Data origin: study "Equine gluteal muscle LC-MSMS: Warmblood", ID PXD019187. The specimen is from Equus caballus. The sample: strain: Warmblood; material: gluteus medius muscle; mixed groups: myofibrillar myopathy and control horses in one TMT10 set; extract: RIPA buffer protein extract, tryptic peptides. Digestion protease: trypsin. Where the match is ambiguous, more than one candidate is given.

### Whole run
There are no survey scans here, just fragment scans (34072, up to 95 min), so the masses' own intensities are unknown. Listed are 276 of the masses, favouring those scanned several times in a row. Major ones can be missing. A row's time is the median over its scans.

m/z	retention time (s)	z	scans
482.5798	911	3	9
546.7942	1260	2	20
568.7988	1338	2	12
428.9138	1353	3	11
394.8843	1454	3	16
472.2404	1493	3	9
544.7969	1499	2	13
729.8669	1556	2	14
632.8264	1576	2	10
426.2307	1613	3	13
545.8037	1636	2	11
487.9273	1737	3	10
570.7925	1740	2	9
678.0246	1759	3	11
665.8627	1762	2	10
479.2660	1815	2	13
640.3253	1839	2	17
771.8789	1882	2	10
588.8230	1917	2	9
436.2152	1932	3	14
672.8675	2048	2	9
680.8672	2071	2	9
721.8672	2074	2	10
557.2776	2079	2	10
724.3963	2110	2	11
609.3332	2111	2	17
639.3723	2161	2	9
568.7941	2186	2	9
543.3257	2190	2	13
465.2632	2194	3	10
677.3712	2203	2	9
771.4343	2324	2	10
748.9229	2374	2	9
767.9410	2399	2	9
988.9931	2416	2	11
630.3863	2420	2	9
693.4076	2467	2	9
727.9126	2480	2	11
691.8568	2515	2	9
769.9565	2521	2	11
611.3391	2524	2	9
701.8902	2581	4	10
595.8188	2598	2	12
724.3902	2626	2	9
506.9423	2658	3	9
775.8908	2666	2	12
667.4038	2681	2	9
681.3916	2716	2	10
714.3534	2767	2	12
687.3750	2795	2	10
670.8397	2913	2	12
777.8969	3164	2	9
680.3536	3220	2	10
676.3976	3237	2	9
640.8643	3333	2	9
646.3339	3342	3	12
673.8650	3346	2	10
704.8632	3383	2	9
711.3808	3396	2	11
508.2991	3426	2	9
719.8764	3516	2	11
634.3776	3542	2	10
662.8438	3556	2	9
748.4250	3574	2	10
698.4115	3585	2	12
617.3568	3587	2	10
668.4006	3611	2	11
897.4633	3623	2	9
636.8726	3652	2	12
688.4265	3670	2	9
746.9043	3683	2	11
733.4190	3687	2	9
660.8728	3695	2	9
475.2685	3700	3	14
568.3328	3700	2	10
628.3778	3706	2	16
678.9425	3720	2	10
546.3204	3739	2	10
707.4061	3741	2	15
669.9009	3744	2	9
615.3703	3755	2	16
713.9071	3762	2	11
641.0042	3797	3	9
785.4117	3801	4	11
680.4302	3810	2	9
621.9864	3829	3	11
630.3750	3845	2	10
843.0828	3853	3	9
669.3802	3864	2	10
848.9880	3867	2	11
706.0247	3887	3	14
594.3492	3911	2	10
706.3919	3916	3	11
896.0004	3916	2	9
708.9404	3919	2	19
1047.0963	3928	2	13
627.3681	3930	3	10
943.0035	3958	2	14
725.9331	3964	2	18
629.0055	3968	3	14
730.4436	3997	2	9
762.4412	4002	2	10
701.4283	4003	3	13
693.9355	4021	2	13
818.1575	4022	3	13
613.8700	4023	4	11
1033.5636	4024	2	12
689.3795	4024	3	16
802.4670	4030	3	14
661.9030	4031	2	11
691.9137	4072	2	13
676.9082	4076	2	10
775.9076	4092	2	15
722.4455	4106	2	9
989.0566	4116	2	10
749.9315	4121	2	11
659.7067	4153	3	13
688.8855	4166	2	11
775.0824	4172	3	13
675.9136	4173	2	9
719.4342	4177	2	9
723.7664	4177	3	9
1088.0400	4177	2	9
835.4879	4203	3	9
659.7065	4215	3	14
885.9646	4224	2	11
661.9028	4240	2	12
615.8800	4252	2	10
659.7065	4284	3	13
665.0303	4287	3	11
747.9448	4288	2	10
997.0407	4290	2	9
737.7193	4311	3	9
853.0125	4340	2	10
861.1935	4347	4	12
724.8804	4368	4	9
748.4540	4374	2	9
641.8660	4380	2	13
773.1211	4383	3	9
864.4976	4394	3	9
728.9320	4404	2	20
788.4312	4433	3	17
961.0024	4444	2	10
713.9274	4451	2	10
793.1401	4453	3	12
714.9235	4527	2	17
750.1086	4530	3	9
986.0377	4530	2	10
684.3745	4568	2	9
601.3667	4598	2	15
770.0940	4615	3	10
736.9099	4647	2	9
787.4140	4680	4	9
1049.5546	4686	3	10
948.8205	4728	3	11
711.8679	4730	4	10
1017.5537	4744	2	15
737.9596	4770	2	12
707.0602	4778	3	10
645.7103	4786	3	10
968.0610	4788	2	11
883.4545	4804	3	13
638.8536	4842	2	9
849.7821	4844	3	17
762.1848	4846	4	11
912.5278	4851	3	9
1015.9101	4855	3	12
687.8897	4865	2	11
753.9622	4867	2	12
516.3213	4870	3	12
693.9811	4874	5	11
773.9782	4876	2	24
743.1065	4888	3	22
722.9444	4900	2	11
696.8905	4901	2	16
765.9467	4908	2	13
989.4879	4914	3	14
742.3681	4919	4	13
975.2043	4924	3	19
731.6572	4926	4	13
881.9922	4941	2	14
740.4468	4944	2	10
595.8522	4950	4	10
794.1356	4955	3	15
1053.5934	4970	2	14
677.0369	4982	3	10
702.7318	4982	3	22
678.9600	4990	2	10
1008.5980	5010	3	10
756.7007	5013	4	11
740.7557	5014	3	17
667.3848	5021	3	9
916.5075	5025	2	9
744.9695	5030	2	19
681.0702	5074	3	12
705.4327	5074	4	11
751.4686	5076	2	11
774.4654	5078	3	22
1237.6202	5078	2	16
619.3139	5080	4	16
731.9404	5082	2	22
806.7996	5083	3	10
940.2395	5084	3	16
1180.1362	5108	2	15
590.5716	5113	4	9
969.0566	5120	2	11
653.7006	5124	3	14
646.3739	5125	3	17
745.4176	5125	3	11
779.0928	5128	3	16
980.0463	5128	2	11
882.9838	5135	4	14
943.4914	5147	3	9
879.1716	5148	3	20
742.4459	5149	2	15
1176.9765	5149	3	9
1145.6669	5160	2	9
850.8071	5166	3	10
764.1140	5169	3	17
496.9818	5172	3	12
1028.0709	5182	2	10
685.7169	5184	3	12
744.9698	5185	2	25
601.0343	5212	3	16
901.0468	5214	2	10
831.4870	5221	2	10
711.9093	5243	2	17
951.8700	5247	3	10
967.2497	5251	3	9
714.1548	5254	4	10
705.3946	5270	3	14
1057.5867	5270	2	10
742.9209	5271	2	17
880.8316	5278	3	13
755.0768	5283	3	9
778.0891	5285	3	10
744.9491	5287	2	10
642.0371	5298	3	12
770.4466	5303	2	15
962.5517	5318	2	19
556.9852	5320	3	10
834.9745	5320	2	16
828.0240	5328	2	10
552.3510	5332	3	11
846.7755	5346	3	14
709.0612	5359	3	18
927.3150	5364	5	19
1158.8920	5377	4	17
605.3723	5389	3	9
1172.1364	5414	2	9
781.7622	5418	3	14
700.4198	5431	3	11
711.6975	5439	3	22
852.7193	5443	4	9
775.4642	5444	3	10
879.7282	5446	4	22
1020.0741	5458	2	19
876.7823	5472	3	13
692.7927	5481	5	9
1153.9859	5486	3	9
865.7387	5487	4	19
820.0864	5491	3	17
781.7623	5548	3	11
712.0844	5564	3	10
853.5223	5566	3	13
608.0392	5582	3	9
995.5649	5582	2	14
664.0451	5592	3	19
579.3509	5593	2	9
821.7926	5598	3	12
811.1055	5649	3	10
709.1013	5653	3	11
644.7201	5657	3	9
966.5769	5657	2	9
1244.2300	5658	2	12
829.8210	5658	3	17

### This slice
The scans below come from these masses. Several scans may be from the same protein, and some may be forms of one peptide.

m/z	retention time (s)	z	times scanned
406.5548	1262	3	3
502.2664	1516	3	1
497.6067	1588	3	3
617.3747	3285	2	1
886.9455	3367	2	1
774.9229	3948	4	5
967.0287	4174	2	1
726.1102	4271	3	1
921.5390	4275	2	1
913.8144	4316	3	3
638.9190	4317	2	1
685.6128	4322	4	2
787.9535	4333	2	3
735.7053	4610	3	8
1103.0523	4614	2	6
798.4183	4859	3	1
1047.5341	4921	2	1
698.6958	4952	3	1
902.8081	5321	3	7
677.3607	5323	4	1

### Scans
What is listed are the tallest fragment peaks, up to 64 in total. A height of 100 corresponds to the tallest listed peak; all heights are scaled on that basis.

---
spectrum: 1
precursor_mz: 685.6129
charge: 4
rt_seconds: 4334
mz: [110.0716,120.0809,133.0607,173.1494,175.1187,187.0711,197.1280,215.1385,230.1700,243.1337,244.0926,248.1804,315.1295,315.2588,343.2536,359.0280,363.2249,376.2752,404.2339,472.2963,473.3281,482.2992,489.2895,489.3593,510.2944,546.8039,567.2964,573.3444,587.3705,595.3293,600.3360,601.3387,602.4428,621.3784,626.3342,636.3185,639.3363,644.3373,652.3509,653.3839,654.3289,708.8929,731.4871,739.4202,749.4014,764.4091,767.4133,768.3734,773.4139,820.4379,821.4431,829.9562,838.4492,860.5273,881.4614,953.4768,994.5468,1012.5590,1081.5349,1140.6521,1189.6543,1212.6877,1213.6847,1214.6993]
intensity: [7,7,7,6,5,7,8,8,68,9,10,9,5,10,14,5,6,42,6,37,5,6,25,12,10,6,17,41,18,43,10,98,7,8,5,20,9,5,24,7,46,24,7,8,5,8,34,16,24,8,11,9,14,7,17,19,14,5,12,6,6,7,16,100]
Best hit: [+229.1629]-SSYSLADQLELNPDFSRPNK[+229.1629]
ID confidence: 0.99
Competing matches: none
From: Glycogen debranching enzyme (AGL, A8BQB4)
Peak identities:
y1 +K[+229.1629]	376.2752
y3 +PN	587.3705
y6^2 +FSR	489.2895
y7^2 +D	546.8039
y8 +P	1189.6543
y8^2	595.3293
y9^2 +N	652.3509
y10^2 +L	708.8929
y11^2 +E	773.4139
y12^2 +L	829.9562
b2 +[+229.1629]-SS	404.2339
b3 +Y	567.2964
b4 +S	654.3289
b5 +L	767.4133
b6 +A	838.4492
b7 +D	953.4768
b8 +Q	1081.5349
y11-H2O^2	764.4091
y12-NH3^2	821.4431
b4-H2O	636.3185
b5-H2O	749.4014
b6-H2O	820.4379
a4	626.3342
a5	739.4202
int(ADQ)	315.1295
imm F	120.0809
whole tag	230.1700

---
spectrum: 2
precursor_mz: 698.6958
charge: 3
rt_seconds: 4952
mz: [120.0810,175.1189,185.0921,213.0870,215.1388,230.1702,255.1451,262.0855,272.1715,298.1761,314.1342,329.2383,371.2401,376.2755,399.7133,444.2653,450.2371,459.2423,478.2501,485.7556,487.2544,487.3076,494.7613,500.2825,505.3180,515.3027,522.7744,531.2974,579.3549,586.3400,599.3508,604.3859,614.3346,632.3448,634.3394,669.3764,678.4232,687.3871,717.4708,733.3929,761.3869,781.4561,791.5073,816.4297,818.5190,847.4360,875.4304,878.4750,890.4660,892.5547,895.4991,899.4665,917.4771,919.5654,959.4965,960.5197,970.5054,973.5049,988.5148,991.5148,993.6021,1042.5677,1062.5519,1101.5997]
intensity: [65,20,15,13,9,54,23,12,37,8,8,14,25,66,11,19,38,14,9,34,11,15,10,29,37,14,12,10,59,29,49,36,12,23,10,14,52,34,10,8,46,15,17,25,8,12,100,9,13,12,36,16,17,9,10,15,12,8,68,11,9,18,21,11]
Best hit: [+229.1629]-VDSTENLFNM[+15.9949]VVEVPR
ID confidence: 0.99
Competing matches: none
From: inorganic diphosphatase (PPA2, A0A3Q2I8U5)
Peak identities:
y1 +R	175.1189
y2 +P	272.1715
y3 +V	371.2401
y4 +E	500.2825
y5 +V	599.3508
y8 +NM[+15.9949]V	959.4965
b1 +[+229.1629]-V	329.2383
b2 +D	444.2653
b3 +S	531.2974
b4 +T	632.3448
b5 +E	761.3869
b6 +N	875.4304
b7 +L	988.5148
y2-NH3	255.1451
y7-CH4SO	781.4561
y8-CH4SO	895.4991
y9-CH4SO	1042.5677
b4-H2O	614.3346
b7-H2O	970.5054
a5	733.3929
a6	847.4360
a7	960.5197
imm F	120.0810
whole tag	230.1702

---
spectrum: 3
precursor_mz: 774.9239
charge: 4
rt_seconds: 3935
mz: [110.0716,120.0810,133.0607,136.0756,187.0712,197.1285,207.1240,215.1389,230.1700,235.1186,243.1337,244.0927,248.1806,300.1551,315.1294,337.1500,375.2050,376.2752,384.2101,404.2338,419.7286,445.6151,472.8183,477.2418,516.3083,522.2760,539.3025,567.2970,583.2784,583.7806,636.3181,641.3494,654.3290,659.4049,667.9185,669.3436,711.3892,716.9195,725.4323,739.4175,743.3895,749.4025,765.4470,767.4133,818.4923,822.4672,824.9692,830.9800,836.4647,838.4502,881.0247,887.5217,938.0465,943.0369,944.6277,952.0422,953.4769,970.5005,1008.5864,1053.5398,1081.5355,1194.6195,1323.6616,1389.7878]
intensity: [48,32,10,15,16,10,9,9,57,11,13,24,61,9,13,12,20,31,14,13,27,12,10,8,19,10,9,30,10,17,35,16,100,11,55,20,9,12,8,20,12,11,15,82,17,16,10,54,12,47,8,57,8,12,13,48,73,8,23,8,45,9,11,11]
Relative to scan 1, the neutral mass is about 357.24 Da heavier. Shared peaks include that scan's b2, b3, b4, b5, b6, b7, b8 and y1. Shifted by that mass, divided by the ion's charge: that scan's y3 to 944.6277 (y4 here), y6^2 to 667.9185 (y7^2 here), y7^2 to 725.4323 (y8^2 here), y9^2 to 830.9800 (y10^2 here), y10^2 to 887.5217 (y11^2 here).
Best hit: [+229.1629]-SSYSLADQLELNPDFSRPNK[+229.1629]K[+229.1629]
ID confidence: 0.99
Competing matches: none
From: Glycogen debranching enzyme (AGL, A8BQB4)
Peak identities:
y1 +K[+229.1629]	376.2752
y4 +PNK[+229.1629]	944.6277
y4^2	472.8183
y7^2 +FSR	667.9185
y7^3	445.6151
y8^2 +D	725.4323
y9^3 +P	516.3083
y10^2 +N	830.9800
y11^2 +L	887.5217
y12^2 +E	952.0422
y13^2 +L	1008.5864
b2 +[+229.1629]-SS	404.2338
b3 +Y	567.2970
b4 +S	654.3290
b5 +L	767.4133
b6 +A	838.4502
b7 +D	953.4769
b8 +Q	1081.5355
b9 +L	1194.6195
b10 +E	1323.6616
y7-NH3^2	659.4049
y8-NH3^2	716.9195
y9-NH3^2	765.4470
y10-NH3^2	822.4672
y12-H2O^2	943.0369
b4-H2O	636.3181
b5-H2O	749.4025
a3	539.3025
a5	739.4175
a8	1053.5398
int(AD)	187.0712
int(LE-CO)	215.1389
int(LE)	243.1337
int(DQ)	244.0927
int(LAD)	300.1551
int(ADQ)	315.1294
imm F	120.0810
imm Y	136.0756
whole tag	230.1700

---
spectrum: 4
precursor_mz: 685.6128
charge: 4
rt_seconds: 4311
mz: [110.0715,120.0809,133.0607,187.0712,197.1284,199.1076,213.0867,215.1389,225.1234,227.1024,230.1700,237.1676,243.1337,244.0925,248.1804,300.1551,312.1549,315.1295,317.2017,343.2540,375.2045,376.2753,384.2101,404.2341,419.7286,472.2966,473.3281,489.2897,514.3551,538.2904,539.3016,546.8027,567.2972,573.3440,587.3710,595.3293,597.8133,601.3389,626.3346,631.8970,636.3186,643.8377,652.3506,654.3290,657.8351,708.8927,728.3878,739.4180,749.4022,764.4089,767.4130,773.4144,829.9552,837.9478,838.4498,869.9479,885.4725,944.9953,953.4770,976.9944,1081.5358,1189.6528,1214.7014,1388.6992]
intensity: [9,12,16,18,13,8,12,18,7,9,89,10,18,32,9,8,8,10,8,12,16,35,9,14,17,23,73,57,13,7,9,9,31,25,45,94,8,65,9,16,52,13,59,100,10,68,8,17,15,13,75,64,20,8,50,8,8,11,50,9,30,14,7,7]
Same precursor as scan 1 and at about the same time. Recurring here: that scan's y6^2, y7^2, y8, y8^2, y9^2, y10^2, y11^2 and y12^2.
Best hit: [+229.1629]-SSYSLADQLELNPDFSRPNK[+229.1629]
ID confidence: 0.98
Competing matches: none
From: Glycogen debranching enzyme (AGL, A8BQB4)
Peak identities:
y1 +K[+229.1629]	376.2753
y3 +PN	587.3710
y6^2 +FSR	489.2897
y7^2 +D	546.8027
y8 +P	1189.6528
y8^2	595.3293
y9^2 +N	652.3506
y10^2 +L	708.8927
y11^2 +E	773.4144
y12^2 +L	829.9552
b1 +[+229.1629]-S	317.2017
b2 +S	404.2341
b3 +Y	567.2972
b4 +S	654.3290
b5 +L	767.4130
b6 +A	838.4498
b7 +D	953.4770
b8 +Q	1081.5358
y7-NH3^2	538.2904
y9-NH3^2	643.8377
y11-H2O^2	764.4089
y13-NH3^2	885.4725
b4-H2O	636.3186
b5-H2O	749.4022
a3	539.3016
a4	626.3346
a5	739.4180
int(AD)	187.0712
int(PD)	213.0867
int(LE-CO)	215.1389
int(LE-H2O)	225.1234
int(LE)	243.1337
int(DQ)	244.0925
int(LAD)	300.1551
int(ADQ)	315.1295
imm F	120.0809
whole tag	230.1700

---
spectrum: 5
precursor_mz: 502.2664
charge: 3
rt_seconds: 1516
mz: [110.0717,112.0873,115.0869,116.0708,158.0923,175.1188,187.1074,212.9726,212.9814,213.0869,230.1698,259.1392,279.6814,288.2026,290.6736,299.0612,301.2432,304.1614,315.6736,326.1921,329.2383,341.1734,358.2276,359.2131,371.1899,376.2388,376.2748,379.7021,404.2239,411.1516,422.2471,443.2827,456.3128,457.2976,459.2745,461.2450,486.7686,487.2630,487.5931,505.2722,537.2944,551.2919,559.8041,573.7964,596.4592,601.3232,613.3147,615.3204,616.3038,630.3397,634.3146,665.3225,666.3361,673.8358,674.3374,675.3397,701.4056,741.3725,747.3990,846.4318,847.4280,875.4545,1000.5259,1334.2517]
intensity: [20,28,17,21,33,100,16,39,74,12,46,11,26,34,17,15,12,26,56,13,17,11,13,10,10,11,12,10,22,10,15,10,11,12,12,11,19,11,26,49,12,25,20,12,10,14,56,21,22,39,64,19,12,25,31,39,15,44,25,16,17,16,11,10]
Best hit: [+229.1629]-ERDQLETQTR
ID confidence: 0.99
Competing matches: none
From: Myocilin (MYOC, F6QKR7)
Peak identities:
y1 +R	175.1188
y3 +QT	404.2239
y4 +T	505.2722
y5 +E	634.3146
y6 +L	747.3990
y7 +Q	875.4545
y9^2 +RD	573.7964
b1 +[+229.1629]-E	359.2131
b3 +RD	630.3397
b3^2	315.6736
b4^2 +Q	379.7021
b6 +LE	1000.5259
b7^2 +T	551.2919
b8^2 +Q	615.3204
y1-NH3	158.0923
y2-NH3	259.1392
y4-H2O	487.2630
y5-H2O	616.3038
b3-NH3	613.3147
b4-NH3	741.3725
b4-NH3^2	371.1899
imm R-NH3	112.0873
whole tag	230.1698

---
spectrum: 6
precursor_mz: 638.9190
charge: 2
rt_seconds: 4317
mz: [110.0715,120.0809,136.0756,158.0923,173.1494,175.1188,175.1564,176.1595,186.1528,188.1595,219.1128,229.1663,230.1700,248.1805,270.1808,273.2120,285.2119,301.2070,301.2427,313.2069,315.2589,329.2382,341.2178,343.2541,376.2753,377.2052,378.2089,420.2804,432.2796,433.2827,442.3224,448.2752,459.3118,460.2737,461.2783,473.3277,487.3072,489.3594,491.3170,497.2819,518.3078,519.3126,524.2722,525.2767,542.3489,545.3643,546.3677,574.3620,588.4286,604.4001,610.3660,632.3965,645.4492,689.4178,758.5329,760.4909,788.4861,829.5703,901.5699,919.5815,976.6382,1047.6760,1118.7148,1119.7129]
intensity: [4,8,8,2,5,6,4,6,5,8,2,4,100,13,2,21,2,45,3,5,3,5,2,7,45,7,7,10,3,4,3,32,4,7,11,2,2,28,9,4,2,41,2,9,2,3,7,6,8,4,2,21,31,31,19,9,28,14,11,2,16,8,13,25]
Best hit: [+229.1629]-AFALGVIK[+229.1629]
ID confidence: 0.99
Competing matches: none
From: inorganic diphosphatase (PPA2, A0A3Q2I8U5)
Peak identities:
y1 +K[+229.1629]	376.2753
y2 +I	489.3594
y3 +V	588.4286
y4 +G	645.4492
y5 +L	758.5329
y6 +A	829.5703
y7 +F	976.6382
b1 +[+229.1629]-A	301.2070
b2 +F	448.2752
b3 +A	519.3126
b4 +L	632.3965
b5 +G	689.4178
b6 +V	788.4861
b7 +I	901.5699
a1	273.2120
a2	420.2804
a3	491.3170
a4	604.4001
a6	760.4909
int(FA)	219.1128
int(LGV)	270.1808
int(ALGV)	341.2178
imm F	120.0809
whole tag	230.1700

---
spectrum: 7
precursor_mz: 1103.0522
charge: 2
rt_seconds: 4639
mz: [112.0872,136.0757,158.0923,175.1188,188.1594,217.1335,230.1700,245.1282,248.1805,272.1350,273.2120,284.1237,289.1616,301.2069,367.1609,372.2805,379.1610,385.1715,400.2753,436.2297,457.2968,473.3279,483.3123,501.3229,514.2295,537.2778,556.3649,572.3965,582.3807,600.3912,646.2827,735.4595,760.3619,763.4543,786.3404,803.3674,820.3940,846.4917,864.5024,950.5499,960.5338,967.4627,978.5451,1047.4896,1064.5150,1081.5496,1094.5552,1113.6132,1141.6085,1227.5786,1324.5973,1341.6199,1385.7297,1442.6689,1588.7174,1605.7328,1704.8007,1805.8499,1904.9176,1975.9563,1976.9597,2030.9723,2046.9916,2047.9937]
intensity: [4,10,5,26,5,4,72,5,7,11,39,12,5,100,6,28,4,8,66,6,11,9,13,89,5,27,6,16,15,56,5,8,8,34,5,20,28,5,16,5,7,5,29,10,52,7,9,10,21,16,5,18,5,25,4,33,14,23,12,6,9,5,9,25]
Best hit: [+229.1629]-AVTVYTNYPFPGETFNR
ID confidence: 0.99
Competing matches: none
From: Glycogen debranching enzyme (AGL, A8BQB4)
Peak identities:
y1 +R	175.1188
y2 +N	289.1616
y3 +F	436.2297
y4 +T	537.2778
y7 +PGE	820.3940
y8 +F	967.4627
y9 +P	1064.5150
y10 +Y	1227.5786
y11 +N	1341.6199
y12 +T	1442.6689
y13 +Y	1605.7328
y13^2	803.3674
y14 +V	1704.8007
y15 +T	1805.8499
y16 +V	1904.9176
b1 +[+229.1629]-A	301.2069
b2 +V	400.2753
b3 +T	501.3229
b4 +V	600.3912
b5 +Y	763.4543
b6 +T	864.5024
b7 +N	978.5451
b8 +Y	1141.6085
b10 +PF	1385.7297
y1-NH3	158.0923
y2-NH3	272.1350
y9-NH3	1047.4896
y11-NH3	1324.5973
y13-NH3	1588.7174
b3-H2O	483.3123
b4-H2O	582.3807
b6-H2O	846.4917
b7-H2O	960.5338
a1	273.2120
a2	372.2805
a3	473.3279
a4	572.3965
a5	735.4595
a7	950.5499
a8	1113.6132
precursor-NH3^2	1094.5552
int(PF-CO)	217.1335
int(PF)	245.1282
int(PGE)	284.1237
int(YTN)	379.1610
int(PGET)	385.1715
int(PGETFN)	646.2827
imm R-NH3	112.0872
imm Y	136.0757
whole tag	230.1700

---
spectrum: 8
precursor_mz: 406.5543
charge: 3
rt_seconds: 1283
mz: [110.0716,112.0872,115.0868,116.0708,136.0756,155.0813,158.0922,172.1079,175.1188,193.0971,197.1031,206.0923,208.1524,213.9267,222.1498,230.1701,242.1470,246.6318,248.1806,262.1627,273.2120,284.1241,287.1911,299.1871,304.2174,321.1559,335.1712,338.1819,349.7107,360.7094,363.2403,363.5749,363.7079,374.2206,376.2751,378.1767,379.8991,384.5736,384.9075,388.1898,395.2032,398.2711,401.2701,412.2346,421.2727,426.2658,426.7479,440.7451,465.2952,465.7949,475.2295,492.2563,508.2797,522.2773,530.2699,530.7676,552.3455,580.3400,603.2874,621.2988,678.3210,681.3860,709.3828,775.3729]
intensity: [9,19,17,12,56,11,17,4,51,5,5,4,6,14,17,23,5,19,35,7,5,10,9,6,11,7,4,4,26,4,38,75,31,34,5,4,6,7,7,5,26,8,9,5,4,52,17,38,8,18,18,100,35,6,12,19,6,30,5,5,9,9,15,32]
Best hit: [+229.1629]-GRPGEPGYR
ID confidence: 0.99
Competing matches: none
From: inorganic diphosphatase (PPA2, A0A3Q2I8U5)
Peak identities:
y1 +R	175.1188
y2 +Y	338.1819
y3 +G	395.2032
y4 +P	492.2563
y4^2	246.6318
y5 +E	621.2988
y6 +G	678.3210
y7 +P	775.3729
y7^2	388.1898
b1 +[+229.1629]-G	287.1911
b2^2 +R	222.1498
b4^2 +PG	299.1871
b5^2 +E	363.7079
b6^2 +P	412.2346
b7^2 +G	440.7451
b8^2 +Y	522.2773
y1-NH3	158.0922
y2-NH3	321.1559
y3-NH3	378.1767
y4-NH3	475.2295
y5-H2O	603.2874
b2-NH3	426.2658
b3-NH3^2	262.1627
b4-NH3	580.3400
b5-NH3	709.3828
int(PG)	155.0813
int(PGE)	284.1241
imm R-NH3	112.0872
imm Y	136.0756
whole tag	230.1701

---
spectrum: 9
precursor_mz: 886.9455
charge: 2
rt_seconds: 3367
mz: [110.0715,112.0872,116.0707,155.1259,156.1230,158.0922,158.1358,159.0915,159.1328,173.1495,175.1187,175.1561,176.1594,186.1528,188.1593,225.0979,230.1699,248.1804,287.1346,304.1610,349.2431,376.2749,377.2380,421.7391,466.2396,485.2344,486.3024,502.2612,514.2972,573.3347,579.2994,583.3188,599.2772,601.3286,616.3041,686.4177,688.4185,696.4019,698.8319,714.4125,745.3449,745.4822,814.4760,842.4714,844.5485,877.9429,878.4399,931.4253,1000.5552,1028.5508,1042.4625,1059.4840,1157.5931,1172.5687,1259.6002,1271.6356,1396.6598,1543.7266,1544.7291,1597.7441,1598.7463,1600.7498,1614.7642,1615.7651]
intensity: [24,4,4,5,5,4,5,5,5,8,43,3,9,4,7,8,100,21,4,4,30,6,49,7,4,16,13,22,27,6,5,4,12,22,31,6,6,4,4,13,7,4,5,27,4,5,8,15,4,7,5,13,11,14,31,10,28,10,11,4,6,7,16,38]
Best hit: [+229.1629]-FHSLQWENPTER
ID confidence: 0.99
Competing matches: none
From: Glycogen debranching enzyme (AGL, A8BQB4)
Peak identities:
y1 +R	175.1187
y2 +E	304.1610
y4 +PT	502.2612
y5 +N	616.3041
y6 +E	745.3449
y7 +W	931.4253
y8 +Q	1059.4840
y9 +L	1172.5687
y10 +S	1259.6002
y11 +H	1396.6598
y11^2	698.8319
b1 +[+229.1629]-F	377.2380
b2 +H	514.2972
b3 +S	601.3286
b4 +L	714.4125
b5 +Q	842.4714
b6 +W	1028.5508
b7 +E	1157.5931
b7^2	579.2994
b8 +N	1271.6356
y1-NH3	158.0922
y2-NH3	287.1346
y4-NH3	485.2344
y5-NH3	599.2772
y8-NH3	1042.4625
b3-H2O	583.3188
b4-H2O	696.4019
a1	349.2431
a2	486.3024
a3	573.3347
a4	686.4177
a5	814.4760
a6	1000.5552
precursor-H2O^2	877.9429
precursor-NH3^2	878.4399
int(HS)	225.0979
int(HSLQ)	466.2396
imm H	110.0715
imm R-NH3	112.0872
imm W	159.0915
whole tag	230.1699

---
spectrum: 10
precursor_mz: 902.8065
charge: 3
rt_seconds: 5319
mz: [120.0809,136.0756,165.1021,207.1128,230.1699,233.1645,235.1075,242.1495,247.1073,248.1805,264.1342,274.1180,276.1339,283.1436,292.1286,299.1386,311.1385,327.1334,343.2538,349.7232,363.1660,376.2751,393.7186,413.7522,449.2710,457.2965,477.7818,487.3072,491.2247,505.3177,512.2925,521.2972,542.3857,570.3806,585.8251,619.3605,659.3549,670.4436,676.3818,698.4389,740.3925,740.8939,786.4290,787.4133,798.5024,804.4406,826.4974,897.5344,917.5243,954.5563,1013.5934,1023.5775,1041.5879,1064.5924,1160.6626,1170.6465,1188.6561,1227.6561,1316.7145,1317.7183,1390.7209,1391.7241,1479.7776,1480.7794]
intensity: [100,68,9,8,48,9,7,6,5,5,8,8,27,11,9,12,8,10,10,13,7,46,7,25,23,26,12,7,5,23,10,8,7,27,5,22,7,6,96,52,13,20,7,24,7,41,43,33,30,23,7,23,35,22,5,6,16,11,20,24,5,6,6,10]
Best hit: [+229.1629]-LNLQQAGSFQYYFLQGNEK[+229.1629]
ID confidence: 0.99
Competing matches: none
From: Glycogen debranching enzyme (AGL, A8BQB4)
Peak identities:
y1 +K[+229.1629]	376.2751
y2 +E	505.3177
y3 +N	619.3605
y4 +G	676.3818
y5 +Q	804.4406
y6 +L	917.5243
y7 +F	1064.5924
y8 +Y	1227.6561
y9 +Y	1390.7209
b1 +[+229.1629]-L	343.2538
b2 +N	457.2965
b3 +L	570.3806
b4 +Q	698.4389
b5 +Q	826.4974
b6 +A	897.5344
b7 +G	954.5563
b8 +S	1041.5879
b9 +F	1188.6561
b10 +Q	1316.7145
b11 +Y	1479.7776
y2-H2O	487.3072
y4-NH3	659.3549
y5-H2O	786.4290
y5-NH3	787.4133
y5-H2O^2	393.7186
b8-H2O	1023.5775
b9-H2O	1170.6465
a3	542.3857
a4	670.4436
a5	798.5024
a8	1013.5934
a9	1160.6626
int(SF-CO)	207.1128
int(SF)	235.1075
int(LQ)	242.1495
int(QY-CO)	264.1342
int(FQ)	276.1339
int(YF-CO)	283.1436
int(QY)	292.1286
int(YY-CO)	299.1386
int(YF)	311.1385
int(YY)	327.1334
int(SFQ)	363.1660
imm F	120.0809
imm Y	136.0756
whole tag	230.1699
b10+i	1317.7183
y9+i	1391.7241
b11+i	1480.7794

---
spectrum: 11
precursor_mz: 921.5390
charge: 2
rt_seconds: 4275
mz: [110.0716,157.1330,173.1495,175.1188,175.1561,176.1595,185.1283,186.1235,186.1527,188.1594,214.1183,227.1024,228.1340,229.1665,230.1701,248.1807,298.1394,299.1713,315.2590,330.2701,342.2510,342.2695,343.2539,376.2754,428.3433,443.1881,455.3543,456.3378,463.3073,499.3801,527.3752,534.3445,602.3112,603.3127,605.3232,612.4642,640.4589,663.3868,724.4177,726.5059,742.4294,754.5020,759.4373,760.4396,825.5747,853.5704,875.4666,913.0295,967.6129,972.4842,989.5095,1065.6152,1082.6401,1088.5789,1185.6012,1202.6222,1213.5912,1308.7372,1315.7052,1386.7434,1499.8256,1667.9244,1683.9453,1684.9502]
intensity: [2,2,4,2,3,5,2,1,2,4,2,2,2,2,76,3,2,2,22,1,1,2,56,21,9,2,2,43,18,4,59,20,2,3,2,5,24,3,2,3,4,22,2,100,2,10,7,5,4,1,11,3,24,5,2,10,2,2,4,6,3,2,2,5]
Best hit: [+229.1629]-LIAINVNDPEASK[+229.1629]
ID confidence: 0.99
Competing matches: none
From: inorganic diphosphatase (PPA2, A0A3Q2I8U5)
Peak identities:
y1 +K[+229.1629]	376.2754
y2 +S	463.3073
y3 +A	534.3445
y4 +E	663.3868
y5 +P	760.4396
y6 +D	875.4666
y7 +N	989.5095
y8 +V	1088.5789
y9 +N	1202.6222
y10 +I	1315.7052
y11 +A	1386.7434
y12 +I	1499.8256
b1 +[+229.1629]-L	343.2539
b2 +I	456.3378
b3 +A	527.3752
b4 +I	640.4589
b5 +N	754.5020
b6 +V	853.5704
b7 +N	967.6129
b8 +D	1082.6401
b10 +PE	1308.7372
y5-H2O	742.4294
y7-NH3	972.4842
y9-NH3	1185.6012
b8-NH3	1065.6152
a1	315.2590
a2	428.3433
a3	499.3801
a4	612.4642
a5	726.5059
a6	825.5747
precursor-NH3^2	913.0295
int(IA-CO)	157.1330
int(IA)	185.1283
int(NV-CO)	186.1235
int(NV)	214.1183
int(PE)	227.1024
int(IN)	228.1340
int(PEA)	298.1394
int(AIN)	299.1713
int(NVND)	443.1881
whole tag	230.1701

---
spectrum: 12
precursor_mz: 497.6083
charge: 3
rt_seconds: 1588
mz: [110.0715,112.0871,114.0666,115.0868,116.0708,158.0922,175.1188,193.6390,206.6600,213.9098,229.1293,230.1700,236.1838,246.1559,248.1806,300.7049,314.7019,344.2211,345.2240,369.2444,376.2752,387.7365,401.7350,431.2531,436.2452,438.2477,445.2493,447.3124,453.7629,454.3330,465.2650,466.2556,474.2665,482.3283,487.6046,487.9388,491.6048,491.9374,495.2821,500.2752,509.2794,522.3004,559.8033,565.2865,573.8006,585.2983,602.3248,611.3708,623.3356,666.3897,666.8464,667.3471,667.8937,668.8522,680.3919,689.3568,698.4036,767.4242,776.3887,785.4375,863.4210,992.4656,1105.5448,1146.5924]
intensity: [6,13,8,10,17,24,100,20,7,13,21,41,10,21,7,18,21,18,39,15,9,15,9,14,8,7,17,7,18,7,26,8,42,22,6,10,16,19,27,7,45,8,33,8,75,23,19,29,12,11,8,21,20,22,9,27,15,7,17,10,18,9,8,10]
Best hit: [+229.1629]-RLESSSQEVAR
ID confidence: 0.99
Competing matches: none
From: Myocilin (MYOC, F6QKR7)
Peak identities:
y1 +R	175.1188
y2 +A	246.1559
y3 +V	345.2240
y4 +E	474.2665
y5 +Q	602.3248
y6 +S	689.3568
y7 +S	776.3887
y8 +S	863.4210
y9 +E	992.4656
y10 +L	1105.5448
b1^2 +[+229.1629]-R	193.6390
b3^2 +LE	314.7019
b5^2 +SS	401.7350
b6^2 +S	445.2493
b7^2 +Q	509.2794
b8 +E	1146.5924
b8^2	573.8006
b9^2 +V	623.3356
y1-NH3	158.0922
y2-NH3	229.1293
y5-NH3	585.2983
b2-NH3	482.3283
b3-NH3	611.3708
b4-NH3	698.4036
b5-NH3	785.4375
b6-H2O^2	436.2452
b7-H2O^2	500.2752
b8-NH3^2	565.2865
precursor-H2O^3	491.6048
precursor-NH3^3	491.9374
imm R-NH3	112.0871
whole tag	230.1700

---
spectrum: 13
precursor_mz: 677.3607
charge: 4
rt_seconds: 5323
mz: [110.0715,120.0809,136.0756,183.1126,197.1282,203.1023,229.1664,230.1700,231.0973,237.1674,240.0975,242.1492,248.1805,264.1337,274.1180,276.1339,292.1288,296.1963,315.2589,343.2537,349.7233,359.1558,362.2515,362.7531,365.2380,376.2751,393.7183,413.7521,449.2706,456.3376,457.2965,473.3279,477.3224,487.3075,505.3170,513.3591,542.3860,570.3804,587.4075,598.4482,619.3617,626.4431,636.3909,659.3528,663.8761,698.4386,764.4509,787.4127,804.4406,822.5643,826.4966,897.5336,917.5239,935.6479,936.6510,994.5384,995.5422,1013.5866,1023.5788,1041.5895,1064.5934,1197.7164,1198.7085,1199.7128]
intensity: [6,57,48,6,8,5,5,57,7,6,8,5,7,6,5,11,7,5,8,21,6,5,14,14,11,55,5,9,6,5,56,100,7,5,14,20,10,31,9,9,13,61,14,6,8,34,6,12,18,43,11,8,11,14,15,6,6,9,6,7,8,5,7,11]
The same neutral mass as scan 10, in a different charge state and at about the same time. Shared peaks include that scan's b6, b8, y1, y2, y3, y5, y6 and y7.
Best hit: [+229.1629]-LNLQQAGSFQYYFLQGNEK[+229.1629]
ID confidence: 0.99
Competing matches: none
From: Glycogen debranching enzyme (AGL, A8BQB4)
Peak identities:
y1 +K[+229.1629]	376.2751
y2 +E	505.3170
y3 +N	619.3617
y5 +QG	804.4406
y6 +L	917.5239
y7 +F	1064.5934
b1 +[+229.1629]-L	343.2537
b2 +N	457.2965
b3 +L	570.3804
b4 +Q	698.4386
b5 +Q	826.4966
b6 +A	897.5336
b8 +GS	1041.5895
y2-H2O	487.3075
y4-NH3	659.3528
y5-NH3	787.4127
y5-H2O^2	393.7183
b8-H2O	1023.5788
a1	315.2589
a3	542.3860
a8	1013.5866
int(LQ)	242.1492
int(QY-CO)	264.1337
int(FQ)	276.1339
int(QY)	292.1288
imm F	120.0809
imm Y	136.0756
whole tag	230.1700
Likely interfering peptide: [+229.1629]-ILGIPVIVTEQYPK[+229.1629], 3+, precursor 676.75. Ions: b2 456.3376, y2 473.3279, b3 513.3591, b4 626.4431, y3 636.3909, y4 764.4509, b6 822.5643, b7 935.6479, y6 994.5384

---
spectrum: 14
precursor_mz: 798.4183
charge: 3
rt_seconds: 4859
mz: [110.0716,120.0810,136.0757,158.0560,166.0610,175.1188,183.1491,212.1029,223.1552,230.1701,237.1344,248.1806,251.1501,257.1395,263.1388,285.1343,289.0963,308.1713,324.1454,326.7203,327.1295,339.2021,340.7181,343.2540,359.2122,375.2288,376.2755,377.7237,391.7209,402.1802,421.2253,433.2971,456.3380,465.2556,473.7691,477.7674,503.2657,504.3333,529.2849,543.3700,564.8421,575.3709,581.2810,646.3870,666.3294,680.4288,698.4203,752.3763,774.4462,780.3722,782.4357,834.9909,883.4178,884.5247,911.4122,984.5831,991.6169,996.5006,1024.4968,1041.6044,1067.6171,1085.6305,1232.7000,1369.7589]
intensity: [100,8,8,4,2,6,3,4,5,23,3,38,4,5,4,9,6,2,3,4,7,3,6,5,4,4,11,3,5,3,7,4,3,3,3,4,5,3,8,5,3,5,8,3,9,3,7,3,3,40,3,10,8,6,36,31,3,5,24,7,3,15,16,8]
Best hit: [+229.1629]-ESGYNMIHFTPLQTLGLSR
ID confidence: 0.99
Competing matches: none
From: Glycogen debranching enzyme (AGL, A8BQB4)
Peak identities:
y1 +R	175.1188
y6	646.3870
y7 +Q	774.4462
y9 +PL	984.5831
y10 +T	1085.6305
y11 +F	1232.7000
y12 +H	1369.7589
b1 +[+229.1629]-E	359.2122
b3 +SG	503.2657
b4 +Y	666.3294
b5 +N	780.3722
b6 +M	911.4122
b7 +I	1024.4968
b8^2 +H	581.2810
y10-H2O	1067.6171
a5	752.3763
a6	883.4178
a7	996.5006
int(IH-CO)	223.1552
int(IH)	251.1501
int(HF-CO)	257.1395
int(HF)	285.1343
int(PLQ)	339.2021
imm H	110.0716
imm F	120.0810
imm Y	136.0757
whole tag	230.1701

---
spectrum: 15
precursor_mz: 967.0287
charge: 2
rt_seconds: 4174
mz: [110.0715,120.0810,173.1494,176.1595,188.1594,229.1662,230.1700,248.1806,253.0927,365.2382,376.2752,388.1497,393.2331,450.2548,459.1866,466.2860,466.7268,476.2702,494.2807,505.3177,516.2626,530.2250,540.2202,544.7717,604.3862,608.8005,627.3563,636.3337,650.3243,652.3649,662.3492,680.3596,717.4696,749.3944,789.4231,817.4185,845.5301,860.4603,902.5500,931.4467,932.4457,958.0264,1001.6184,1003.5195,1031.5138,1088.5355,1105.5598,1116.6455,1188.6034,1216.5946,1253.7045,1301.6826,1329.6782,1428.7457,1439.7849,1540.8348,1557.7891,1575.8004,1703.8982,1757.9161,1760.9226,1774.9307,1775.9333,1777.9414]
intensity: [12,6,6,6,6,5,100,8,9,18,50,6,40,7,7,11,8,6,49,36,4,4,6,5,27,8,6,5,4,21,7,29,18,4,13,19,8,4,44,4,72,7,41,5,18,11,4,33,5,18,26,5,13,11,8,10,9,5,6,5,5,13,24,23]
Best hit: [+229.1629]-YTWHDVGQLVEK[+229.1629]
ID confidence: 0.99
Competing matches: none
From: Glycogen debranching enzyme (AGL, A8BQB4)
Peak identities:
y1 +K[+229.1629]	376.2752
y2 +E	505.3177
y3 +V	604.3862
y4 +L	717.4696
y5 +Q	845.5301
y6 +G	902.5500
y7 +V	1001.6184
y8 +D	1116.6455
y9 +H	1253.7045
y9^2	627.3563
y10 +W	1439.7849
y11 +T	1540.8348
b1 +[+229.1629]-Y	393.2331
b2 +T	494.2807
b3 +W	680.3596
b4 +H	817.4185
b5 +D	932.4457
b6 +V	1031.5138
b6^2	516.2626
b7 +G	1088.5355
b7^2	544.7717
b8 +Q	1216.5946
b8^2	608.8005
b9 +L	1329.6782
b10 +V	1428.7457
b11 +E	1557.7891
b2-H2O	476.2702
b3-H2O	662.3492
a1	365.2382
a2	466.2860
a3	652.3649
a4	789.4231
a6	1003.5195
a8	1188.6034
a9	1301.6826
precursor-H2O^2	958.0264
int(HD)	253.0927
int(TWHD)	540.2202
imm H	110.0715
whole tag	230.1700

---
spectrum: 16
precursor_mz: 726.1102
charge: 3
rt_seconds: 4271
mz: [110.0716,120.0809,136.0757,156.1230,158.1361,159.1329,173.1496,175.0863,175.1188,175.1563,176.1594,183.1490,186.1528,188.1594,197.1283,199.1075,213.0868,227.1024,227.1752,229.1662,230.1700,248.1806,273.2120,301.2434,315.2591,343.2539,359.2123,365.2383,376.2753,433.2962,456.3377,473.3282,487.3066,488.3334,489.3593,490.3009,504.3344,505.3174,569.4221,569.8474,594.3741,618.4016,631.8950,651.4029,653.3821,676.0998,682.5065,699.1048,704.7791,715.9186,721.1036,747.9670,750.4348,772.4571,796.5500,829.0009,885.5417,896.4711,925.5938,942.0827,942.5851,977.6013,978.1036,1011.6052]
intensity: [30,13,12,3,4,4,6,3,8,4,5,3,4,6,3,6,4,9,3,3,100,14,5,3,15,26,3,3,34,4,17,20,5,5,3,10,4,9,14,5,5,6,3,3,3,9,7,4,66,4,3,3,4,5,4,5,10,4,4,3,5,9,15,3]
Best hit: [+229.1629]-ILLLNEM[+15.9949]EK[+229.1629]LEK[+229.1629]
ID confidence: 0.99
Competing matches: none
From: a variant or close relative of Glycogen debranching enzyme (AGL, A8BQB4)
Peak identities:
y1 +K[+229.1629]	376.2753
y2 +E	505.3174
y3 +L	618.4016
y4^2 +K[+229.1629]	488.3334
b1 +[+229.1629]-I	343.2539
b2 +L	456.3377
b3 +L	569.4221
b4 +L	682.5065
b5 +N	796.5500
b6 +E	925.5938
y2-H2O	487.3066
a1	315.2591
precursor-CH4SO^3	704.7791
whole tag	230.1700

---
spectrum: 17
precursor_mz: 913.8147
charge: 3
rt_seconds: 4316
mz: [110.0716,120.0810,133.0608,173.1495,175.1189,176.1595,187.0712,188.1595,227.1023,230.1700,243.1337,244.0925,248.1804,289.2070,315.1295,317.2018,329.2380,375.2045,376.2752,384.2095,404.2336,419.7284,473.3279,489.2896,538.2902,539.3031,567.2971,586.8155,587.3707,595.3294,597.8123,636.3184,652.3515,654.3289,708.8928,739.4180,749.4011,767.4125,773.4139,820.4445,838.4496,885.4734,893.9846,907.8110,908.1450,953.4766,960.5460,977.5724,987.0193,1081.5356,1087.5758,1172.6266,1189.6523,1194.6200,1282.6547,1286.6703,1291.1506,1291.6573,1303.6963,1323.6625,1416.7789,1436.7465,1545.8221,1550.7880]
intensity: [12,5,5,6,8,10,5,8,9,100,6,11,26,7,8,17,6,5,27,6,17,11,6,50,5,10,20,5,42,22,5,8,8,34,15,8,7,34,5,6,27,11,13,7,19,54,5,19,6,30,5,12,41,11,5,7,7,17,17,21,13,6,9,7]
Same neutral mass as scan 4, at another charge and at about the same time. The peaks in common include scan 4's y1, y3, y6^2, y8, y8^2, y9^2, y10^2 and y11^2.
Best hit: [+229.1629]-SSYSLADQLELNPDFSRPNK[+229.1629]
ID confidence: 0.99
Competing matches: none
From: Glycogen debranching enzyme (AGL, A8BQB4)
Peak identities:
y1 +K[+229.1629]	376.2752
y3 +PN	587.3707
y6 +FSR	977.5724
y6^2	489.2896
y8 +PD	1189.6523
y8^2	595.3294
y9 +N	1303.6963
y9^2	652.3515
y10 +L	1416.7789
y10^2	708.8928
y11 +E	1545.8221
y11^2	773.4139
y13^2 +QL	893.9846
y15^2 +AD	987.0193
b1 +[+229.1629]-S	317.2018
b2 +S	404.2336
b3 +Y	567.2971
b4 +S	654.3289
b5 +L	767.4125
b6 +A	838.4496
b7 +D	953.4766
b8 +Q	1081.5356
b9 +L	1194.6200
b10 +E	1323.6625
b11 +L	1436.7465
b12 +N	1550.7880
y6-NH3	960.5460
y7-NH3^2	538.2902
y8-NH3	1172.6266
y8-NH3^2	586.8155
y9-NH3	1286.6703
y13-NH3^2	885.4734
b4-H2O	636.3184
b5-H2O	749.4011
b6-H2O	820.4445
a1	289.2070
a3	539.3031
a5	739.4180
precursor-H2O^3	907.8110
precursor-NH3^3	908.1450
int(AD)	187.0712
int(LE)	243.1337
int(DQ)	244.0925
int(ADQ)	315.1295
imm F	120.0810
whole tag	230.1700

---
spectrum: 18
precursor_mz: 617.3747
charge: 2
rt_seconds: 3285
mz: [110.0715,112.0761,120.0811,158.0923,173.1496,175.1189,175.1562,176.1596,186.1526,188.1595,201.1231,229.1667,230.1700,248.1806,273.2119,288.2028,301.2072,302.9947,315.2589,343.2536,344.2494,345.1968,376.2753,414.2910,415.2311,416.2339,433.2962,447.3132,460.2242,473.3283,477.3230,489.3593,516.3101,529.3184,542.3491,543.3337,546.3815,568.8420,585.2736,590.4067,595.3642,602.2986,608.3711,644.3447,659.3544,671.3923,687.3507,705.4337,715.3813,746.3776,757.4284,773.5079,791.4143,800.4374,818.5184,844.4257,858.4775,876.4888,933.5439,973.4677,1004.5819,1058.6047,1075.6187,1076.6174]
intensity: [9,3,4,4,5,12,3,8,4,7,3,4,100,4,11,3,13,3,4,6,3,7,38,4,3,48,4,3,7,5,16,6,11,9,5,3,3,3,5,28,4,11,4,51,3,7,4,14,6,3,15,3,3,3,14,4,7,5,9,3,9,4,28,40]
Best hit: [+229.1629]-ADLESIK[+229.1629]
ID confidence: 0.99
Competing matches: none
From: Myocilin (MYOC, F6QKR7)
Peak identities:
y1 +K[+229.1629]	376.2753
y2 +I	489.3593
y4 +ES	705.4337
y5 +L	818.5184
y6 +D	933.5439
b1 +[+229.1629]-A	301.2072
b2 +D	416.2339
b3 +L	529.3184
b6 +ESI	858.4775
a1	273.2119
precursor-H2O^2	608.3711
whole tag	230.1700

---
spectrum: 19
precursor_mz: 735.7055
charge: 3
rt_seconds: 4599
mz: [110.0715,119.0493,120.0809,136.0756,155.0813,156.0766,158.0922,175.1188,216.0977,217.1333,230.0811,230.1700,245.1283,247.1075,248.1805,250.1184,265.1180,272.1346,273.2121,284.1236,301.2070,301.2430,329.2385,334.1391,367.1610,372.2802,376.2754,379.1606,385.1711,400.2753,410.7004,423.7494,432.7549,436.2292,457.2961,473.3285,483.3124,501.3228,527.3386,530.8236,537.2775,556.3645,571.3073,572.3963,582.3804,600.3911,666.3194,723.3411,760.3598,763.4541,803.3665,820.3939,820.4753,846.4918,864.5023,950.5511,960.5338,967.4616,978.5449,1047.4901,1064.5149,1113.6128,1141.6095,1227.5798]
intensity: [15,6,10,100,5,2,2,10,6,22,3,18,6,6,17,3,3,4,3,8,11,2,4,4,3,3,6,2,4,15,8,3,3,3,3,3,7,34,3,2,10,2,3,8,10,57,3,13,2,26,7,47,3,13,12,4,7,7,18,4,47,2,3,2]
The same neutral mass as scan 7, at another charge. Shared peaks include that scan's y1, y3, y4, y7, y8, y9, y10 and y13^2.
Best hit: [+229.1629]-AVTVYTNYPFPGETFNR
ID confidence: 0.99
Competing matches: none
From: Glycogen debranching enzyme (AGL, A8BQB4)
Peak identities:
y1 +R	175.1188
y3 +FN	436.2292
y4 +T	537.2775
y5 +E	666.3194
y6 +G	723.3411
y7 +P	820.3939
y7^2	410.7004
y8 +F	967.4616
y9 +P	1064.5149
y10 +Y	1227.5798
y13^2 +YTN	803.3665
b1 +[+229.1629]-A	301.2070
b2 +V	400.2753
b3 +T	501.3228
b4 +V	600.3911
b5 +Y	763.4541
b6 +T	864.5023
b7 +N	978.5449
b8 +Y	1141.6095
y1-NH3	158.0922
y2-NH3	272.1346
y9-NH3	1047.4901
b3-H2O	483.3124
b4-H2O	582.3804
b6-H2O	846.4918
b7-H2O	960.5338
a1	273.2121
a2	372.2802
a3	473.3285
a4	572.3963
a7	950.5511
a8	1113.6128
int(PG)	155.0813
int(TN)	216.0977
int(PF-CO)	217.1333
int(PF)	245.1283
int(YT-H2O)	247.1075
int(YT)	265.1180
int(PGE)	284.1236
int(YTN)	379.1606
int(PGET)	385.1711
imm F	120.0809
imm Y	136.0756
whole tag	230.1700

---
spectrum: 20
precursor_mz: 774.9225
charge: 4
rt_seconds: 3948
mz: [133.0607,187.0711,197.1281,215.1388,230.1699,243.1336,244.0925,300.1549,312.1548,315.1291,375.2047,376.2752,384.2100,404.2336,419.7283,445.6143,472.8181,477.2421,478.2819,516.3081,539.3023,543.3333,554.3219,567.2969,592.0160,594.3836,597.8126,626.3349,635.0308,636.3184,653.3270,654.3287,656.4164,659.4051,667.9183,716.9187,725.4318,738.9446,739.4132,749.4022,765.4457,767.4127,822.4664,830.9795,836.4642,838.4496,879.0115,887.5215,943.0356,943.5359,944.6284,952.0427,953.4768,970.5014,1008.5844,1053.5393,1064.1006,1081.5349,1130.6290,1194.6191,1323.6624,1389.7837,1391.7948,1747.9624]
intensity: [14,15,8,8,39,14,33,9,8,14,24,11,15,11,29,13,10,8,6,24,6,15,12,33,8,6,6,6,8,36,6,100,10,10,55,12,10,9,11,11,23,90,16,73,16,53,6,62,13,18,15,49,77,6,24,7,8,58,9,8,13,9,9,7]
The same precursor as scan 3 and at about the same time. Recurring here: scan 3's y7^2, y7^3, y8^2, y9^3, y10^2, y11^2, y12^2 and y13^2.
Best hit: [+229.1629]-SSYSLADQLELNPDFSRPNK[+229.1629]K[+229.1629]
ID confidence: 0.99
Competing matches: none
From: Glycogen debranching enzyme (AGL, A8BQB4)
Peak identities:
y1 +K[+229.1629]	376.2752
y4 +PNK[+229.1629]	944.6284
y4^2	472.8181
y6^2 +SR	594.3836
y7^2 +F	667.9183
y7^3	445.6143
y8^2 +D	725.4318
y9^3 +P	516.3081
y10^2 +N	830.9795
y10^3	554.3219
y11^2 +L	887.5215
y11^3	592.0160
y12^2 +E	952.0427
y12^3	635.0308
y13^2 +L	1008.5844
b2 +[+229.1629]-SS	404.2336
b3 +Y	567.2969
b4 +S	654.3287
b5 +L	767.4127
b6 +A	838.4496
b7 +D	953.4768
b8 +Q	1081.5349
b9 +L	1194.6191
b10 +E	1323.6624
y7-NH3^2	659.4051
y8-NH3^2	716.9187
y9-NH3^2	765.4457
y10-NH3^2	822.4664
y11-NH3^2	879.0115
y12-H2O^2	943.0356
y12-NH3^2	943.5359
y14-NH3^2	1064.1006
b4-H2O	636.3184
b5-H2O	749.4022
a3	539.3023
a4	626.3349
a5	739.4132
a8	1053.5393
int(AD)	187.0711
int(LE-CO)	215.1388
int(LE)	243.1336
int(DQ)	244.0925
int(LAD)	300.1549
int(ADQ)	315.1291
whole tag	230.1699

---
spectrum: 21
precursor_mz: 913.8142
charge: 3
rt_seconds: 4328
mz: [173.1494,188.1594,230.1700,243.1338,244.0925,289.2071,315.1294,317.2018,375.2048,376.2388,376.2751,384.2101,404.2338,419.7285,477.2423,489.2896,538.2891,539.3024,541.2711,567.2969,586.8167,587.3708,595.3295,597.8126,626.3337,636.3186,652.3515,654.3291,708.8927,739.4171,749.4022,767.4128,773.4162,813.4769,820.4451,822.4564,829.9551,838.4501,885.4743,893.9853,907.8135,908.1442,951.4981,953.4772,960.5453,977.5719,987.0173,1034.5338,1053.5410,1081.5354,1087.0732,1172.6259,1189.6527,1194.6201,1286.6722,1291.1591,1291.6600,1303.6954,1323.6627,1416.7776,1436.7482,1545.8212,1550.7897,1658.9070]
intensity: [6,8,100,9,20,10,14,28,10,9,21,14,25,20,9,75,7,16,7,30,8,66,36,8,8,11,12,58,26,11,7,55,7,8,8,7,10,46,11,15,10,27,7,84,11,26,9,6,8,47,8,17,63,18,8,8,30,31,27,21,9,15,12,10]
The same neutral mass as scan 4, at another charge and at about the same time. Recurring here: scan 4's y3, y6^2, y8, y8^2, y9^2, y10^2, y11^2 and y12^2.
Best hit: [+229.1629]-SSYSLADQLELNPDFSRPNK[+229.1629]
ID confidence: 0.99
Competing matches: none
From: Glycogen debranching enzyme (AGL, A8BQB4)
Peak identities:
y1 +K[+229.1629]	376.2751
y3 +PN	587.3708
y6 +FSR	977.5719
y6^2	489.2896
y8 +PD	1189.6527
y8^2	595.3295
y9 +N	1303.6954
y9^2	652.3515
y10 +L	1416.7776
y10^2	708.8927
y11 +E	1545.8212
y11^2	773.4162
y12 +L	1658.9070
y12^2	829.9551
y13^2 +Q	893.9853
y14^2 +D	951.4981
y15^2 +A	987.0173
y17^2 +SL	1087.0732
b1 +[+229.1629]-S	317.2018
b2 +S	404.2338
b3 +Y	567.2969
b4 +S	654.3291
b5 +L	767.4128
b6 +A	838.4501
b7 +D	953.4772
b8 +Q	1081.5354
b9 +L	1194.6201
b10 +E	1323.6627
b11 +L	1436.7482
b12 +N	1550.7897
y5-NH3	813.4769
y6-NH3	960.5453
y7-NH3^2	538.2891
y8-NH3	1172.6259
y8-NH3^2	586.8167
y9-NH3	1286.6722
y13-NH3^2	885.4743
b4-H2O	636.3186
b5-H2O	749.4022
b6-H2O	820.4451
a1	289.2071
a2	376.2388
a3	539.3024
a4	626.3337
a5	739.4171
a8	1053.5410
precursor-H2O^3	907.8135
precursor-NH3^3	908.1442
int(LE)	243.1338
int(DQ)	244.0925
int(ADQ)	315.1294
whole tag	230.1700

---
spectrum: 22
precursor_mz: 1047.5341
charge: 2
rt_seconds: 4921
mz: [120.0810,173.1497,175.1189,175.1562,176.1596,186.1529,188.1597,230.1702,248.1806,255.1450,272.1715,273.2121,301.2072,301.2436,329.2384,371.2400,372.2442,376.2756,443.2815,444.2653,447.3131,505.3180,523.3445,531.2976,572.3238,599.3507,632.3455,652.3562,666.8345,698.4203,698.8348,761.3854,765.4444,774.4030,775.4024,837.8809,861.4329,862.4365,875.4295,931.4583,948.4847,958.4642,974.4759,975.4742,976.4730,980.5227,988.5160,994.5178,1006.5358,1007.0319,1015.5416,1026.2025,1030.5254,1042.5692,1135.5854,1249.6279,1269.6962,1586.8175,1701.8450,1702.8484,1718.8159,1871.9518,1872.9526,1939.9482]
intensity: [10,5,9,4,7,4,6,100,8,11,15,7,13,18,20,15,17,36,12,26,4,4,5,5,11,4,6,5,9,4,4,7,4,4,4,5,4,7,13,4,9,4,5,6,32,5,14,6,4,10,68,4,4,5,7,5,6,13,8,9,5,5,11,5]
The same neutral mass as scan 2, in a different charge state. Shared peaks include scan 2's b4, b5, b6, b7, y1, y2, y3 and y5.
Best hit: [+229.1629]-VDSTENLFNM[+15.9949]VVEVPR
ID confidence: 0.99
Competing matches: none
From: inorganic diphosphatase (PPA2, A0A3Q2I8U5)
Peak identities:
y1 +R	175.1189
y2 +P	272.1715
y3 +V	371.2400
y5 +VE	599.3507
y6 +V	698.4203
b1 +[+229.1629]-V	329.2384
b2 +D	444.2653
b3 +S	531.2976
b4 +T	632.3455
b5 +E	761.3854
b6 +N	875.4295
b7 +L	988.5160
b8 +F	1135.5854
b9 +N	1249.6279
y2-NH3	255.1450
y9-CH4SO	1042.5692
y11-CH4SO	1269.6962
y14-CH4SO	1586.8175
y15-CH4SO	1701.8450
a1	301.2436
precursor-CH4SO^2	1015.5416
imm F	120.0810
whole tag	230.1702
y15-CH4SO+i	1702.8484

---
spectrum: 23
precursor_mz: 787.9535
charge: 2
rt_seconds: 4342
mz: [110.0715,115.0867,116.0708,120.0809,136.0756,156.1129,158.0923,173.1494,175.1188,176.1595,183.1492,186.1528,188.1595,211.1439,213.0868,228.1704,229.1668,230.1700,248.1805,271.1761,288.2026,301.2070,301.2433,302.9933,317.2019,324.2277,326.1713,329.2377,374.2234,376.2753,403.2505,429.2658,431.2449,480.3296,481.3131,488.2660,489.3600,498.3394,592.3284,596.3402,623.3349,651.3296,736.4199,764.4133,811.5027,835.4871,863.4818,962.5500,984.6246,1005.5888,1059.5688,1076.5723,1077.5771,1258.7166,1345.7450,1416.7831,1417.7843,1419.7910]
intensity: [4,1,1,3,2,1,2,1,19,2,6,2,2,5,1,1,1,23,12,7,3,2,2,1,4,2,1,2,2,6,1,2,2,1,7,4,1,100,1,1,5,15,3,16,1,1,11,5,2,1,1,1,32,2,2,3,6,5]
Best hit: [+229.1629]-SGGGYIVVDPILR
ID confidence: 0.99
Competing matches: none
From: Glycogen debranching enzyme (AGL, A8BQB4)
Peak identities:
y1 +R	175.1188
y2 +L	288.2026
y4 +PI	498.3394
y7 +VVD	811.5027
y12	1258.7166
b1 +[+229.1629]-S	317.2019
b2 +G	374.2234
b3 +G	431.2449
b4 +G	488.2660
b5 +Y	651.3296
b6 +I	764.4133
b7 +V	863.4818
b8 +V	962.5500
b9 +D	1077.5771
y1-NH3	158.0923
y2-NH3	271.1761
y4-H2O	480.3296
y4-NH3	481.3131
y5-NH3	596.3402
b9-H2O	1059.5688
a3	403.2505
a5	623.3349
a6	736.4199
a7	835.4871
int(PI-CO)	183.1492
int(PI)	211.1439
int(DP)	213.0868
int(PIL)	324.2277
int(DPI)	326.1713
imm Y	136.0756
whole tag	230.1700

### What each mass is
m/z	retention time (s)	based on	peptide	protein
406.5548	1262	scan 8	[+229.1629]-GRPGEPGYR	PPA2
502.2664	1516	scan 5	[+229.1629]-ERDQLETQTR	MYOC
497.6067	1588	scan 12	[+229.1629]-RLESSSQEVAR	MYOC
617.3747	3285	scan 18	[+229.1629]-ADLESIK[+229.1629]	MYOC
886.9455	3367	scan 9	[+229.1629]-FHSLQWENPTER	AGL
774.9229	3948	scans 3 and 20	[+229.1629]-SSYSLADQLELNPDFSRPNK[+229.1629]K[+229.1629]	AGL
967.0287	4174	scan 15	[+229.1629]-YTWHDVGQLVEK[+229.1629]	AGL
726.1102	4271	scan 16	[+229.1629]-ILLLNEM[+15.9949]EK[+229.1629]LEK[+229.1629]	a variant or close relative of AGL
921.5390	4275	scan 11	[+229.1629]-LIAINVNDPEASK[+229.1629]	PPA2
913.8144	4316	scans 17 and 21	[+229.1629]-SSYSLADQLELNPDFSRPNK[+229.1629]	AGL
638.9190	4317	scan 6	[+229.1629]-AFALGVIK[+229.1629]	PPA2
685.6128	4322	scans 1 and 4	[+229.1629]-SSYSLADQLELNPDFSRPNK[+229.1629]	AGL
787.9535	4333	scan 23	[+229.1629]-SGGGYIVVDPILR	AGL
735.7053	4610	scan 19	[+229.1629]-AVTVYTNYPFPGETFNR	AGL
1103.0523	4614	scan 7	[+229.1629]-AVTVYTNYPFPGETFNR	AGL
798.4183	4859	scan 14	[+229.1629]-ESGYNMIHFTPLQTLGLSR	AGL
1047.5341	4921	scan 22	[+229.1629]-VDSTENLFNM[+15.9949]VVEVPR	PPA2
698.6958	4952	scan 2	[+229.1629]-VDSTENLFNM[+15.9949]VVEVPR	PPA2
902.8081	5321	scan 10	[+229.1629]-LNLQQAGSFQYYFLQGNEK[+229.1629]	AGL
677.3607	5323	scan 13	[+229.1629]-LNLQQAGSFQYYFLQGNEK[+229.1629]	AGL

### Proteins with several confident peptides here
- Scans 1, 3, 4, 7, 9, 10, 13, 14, 15, 16, 17, 19, 20, 21 and 23: 9 peptides of Glycogen debranching enzyme (AGL, A8BQB4) or of its close relatives.
- Scans 2, 6, 8, 11 and 22: 4 peptides of inorganic diphosphatase (PPA2, A0A3Q2I8U5). These scans cover residues 38-46, 67-82, 186-198 and 244-251 of its 330 residues.
- Scans 5, 12 and 18: 3 peptides of Myocilin (MYOC, F6QKR7). These scans cover residues 69-75, 113-122 and 155-165 of its 490 residues.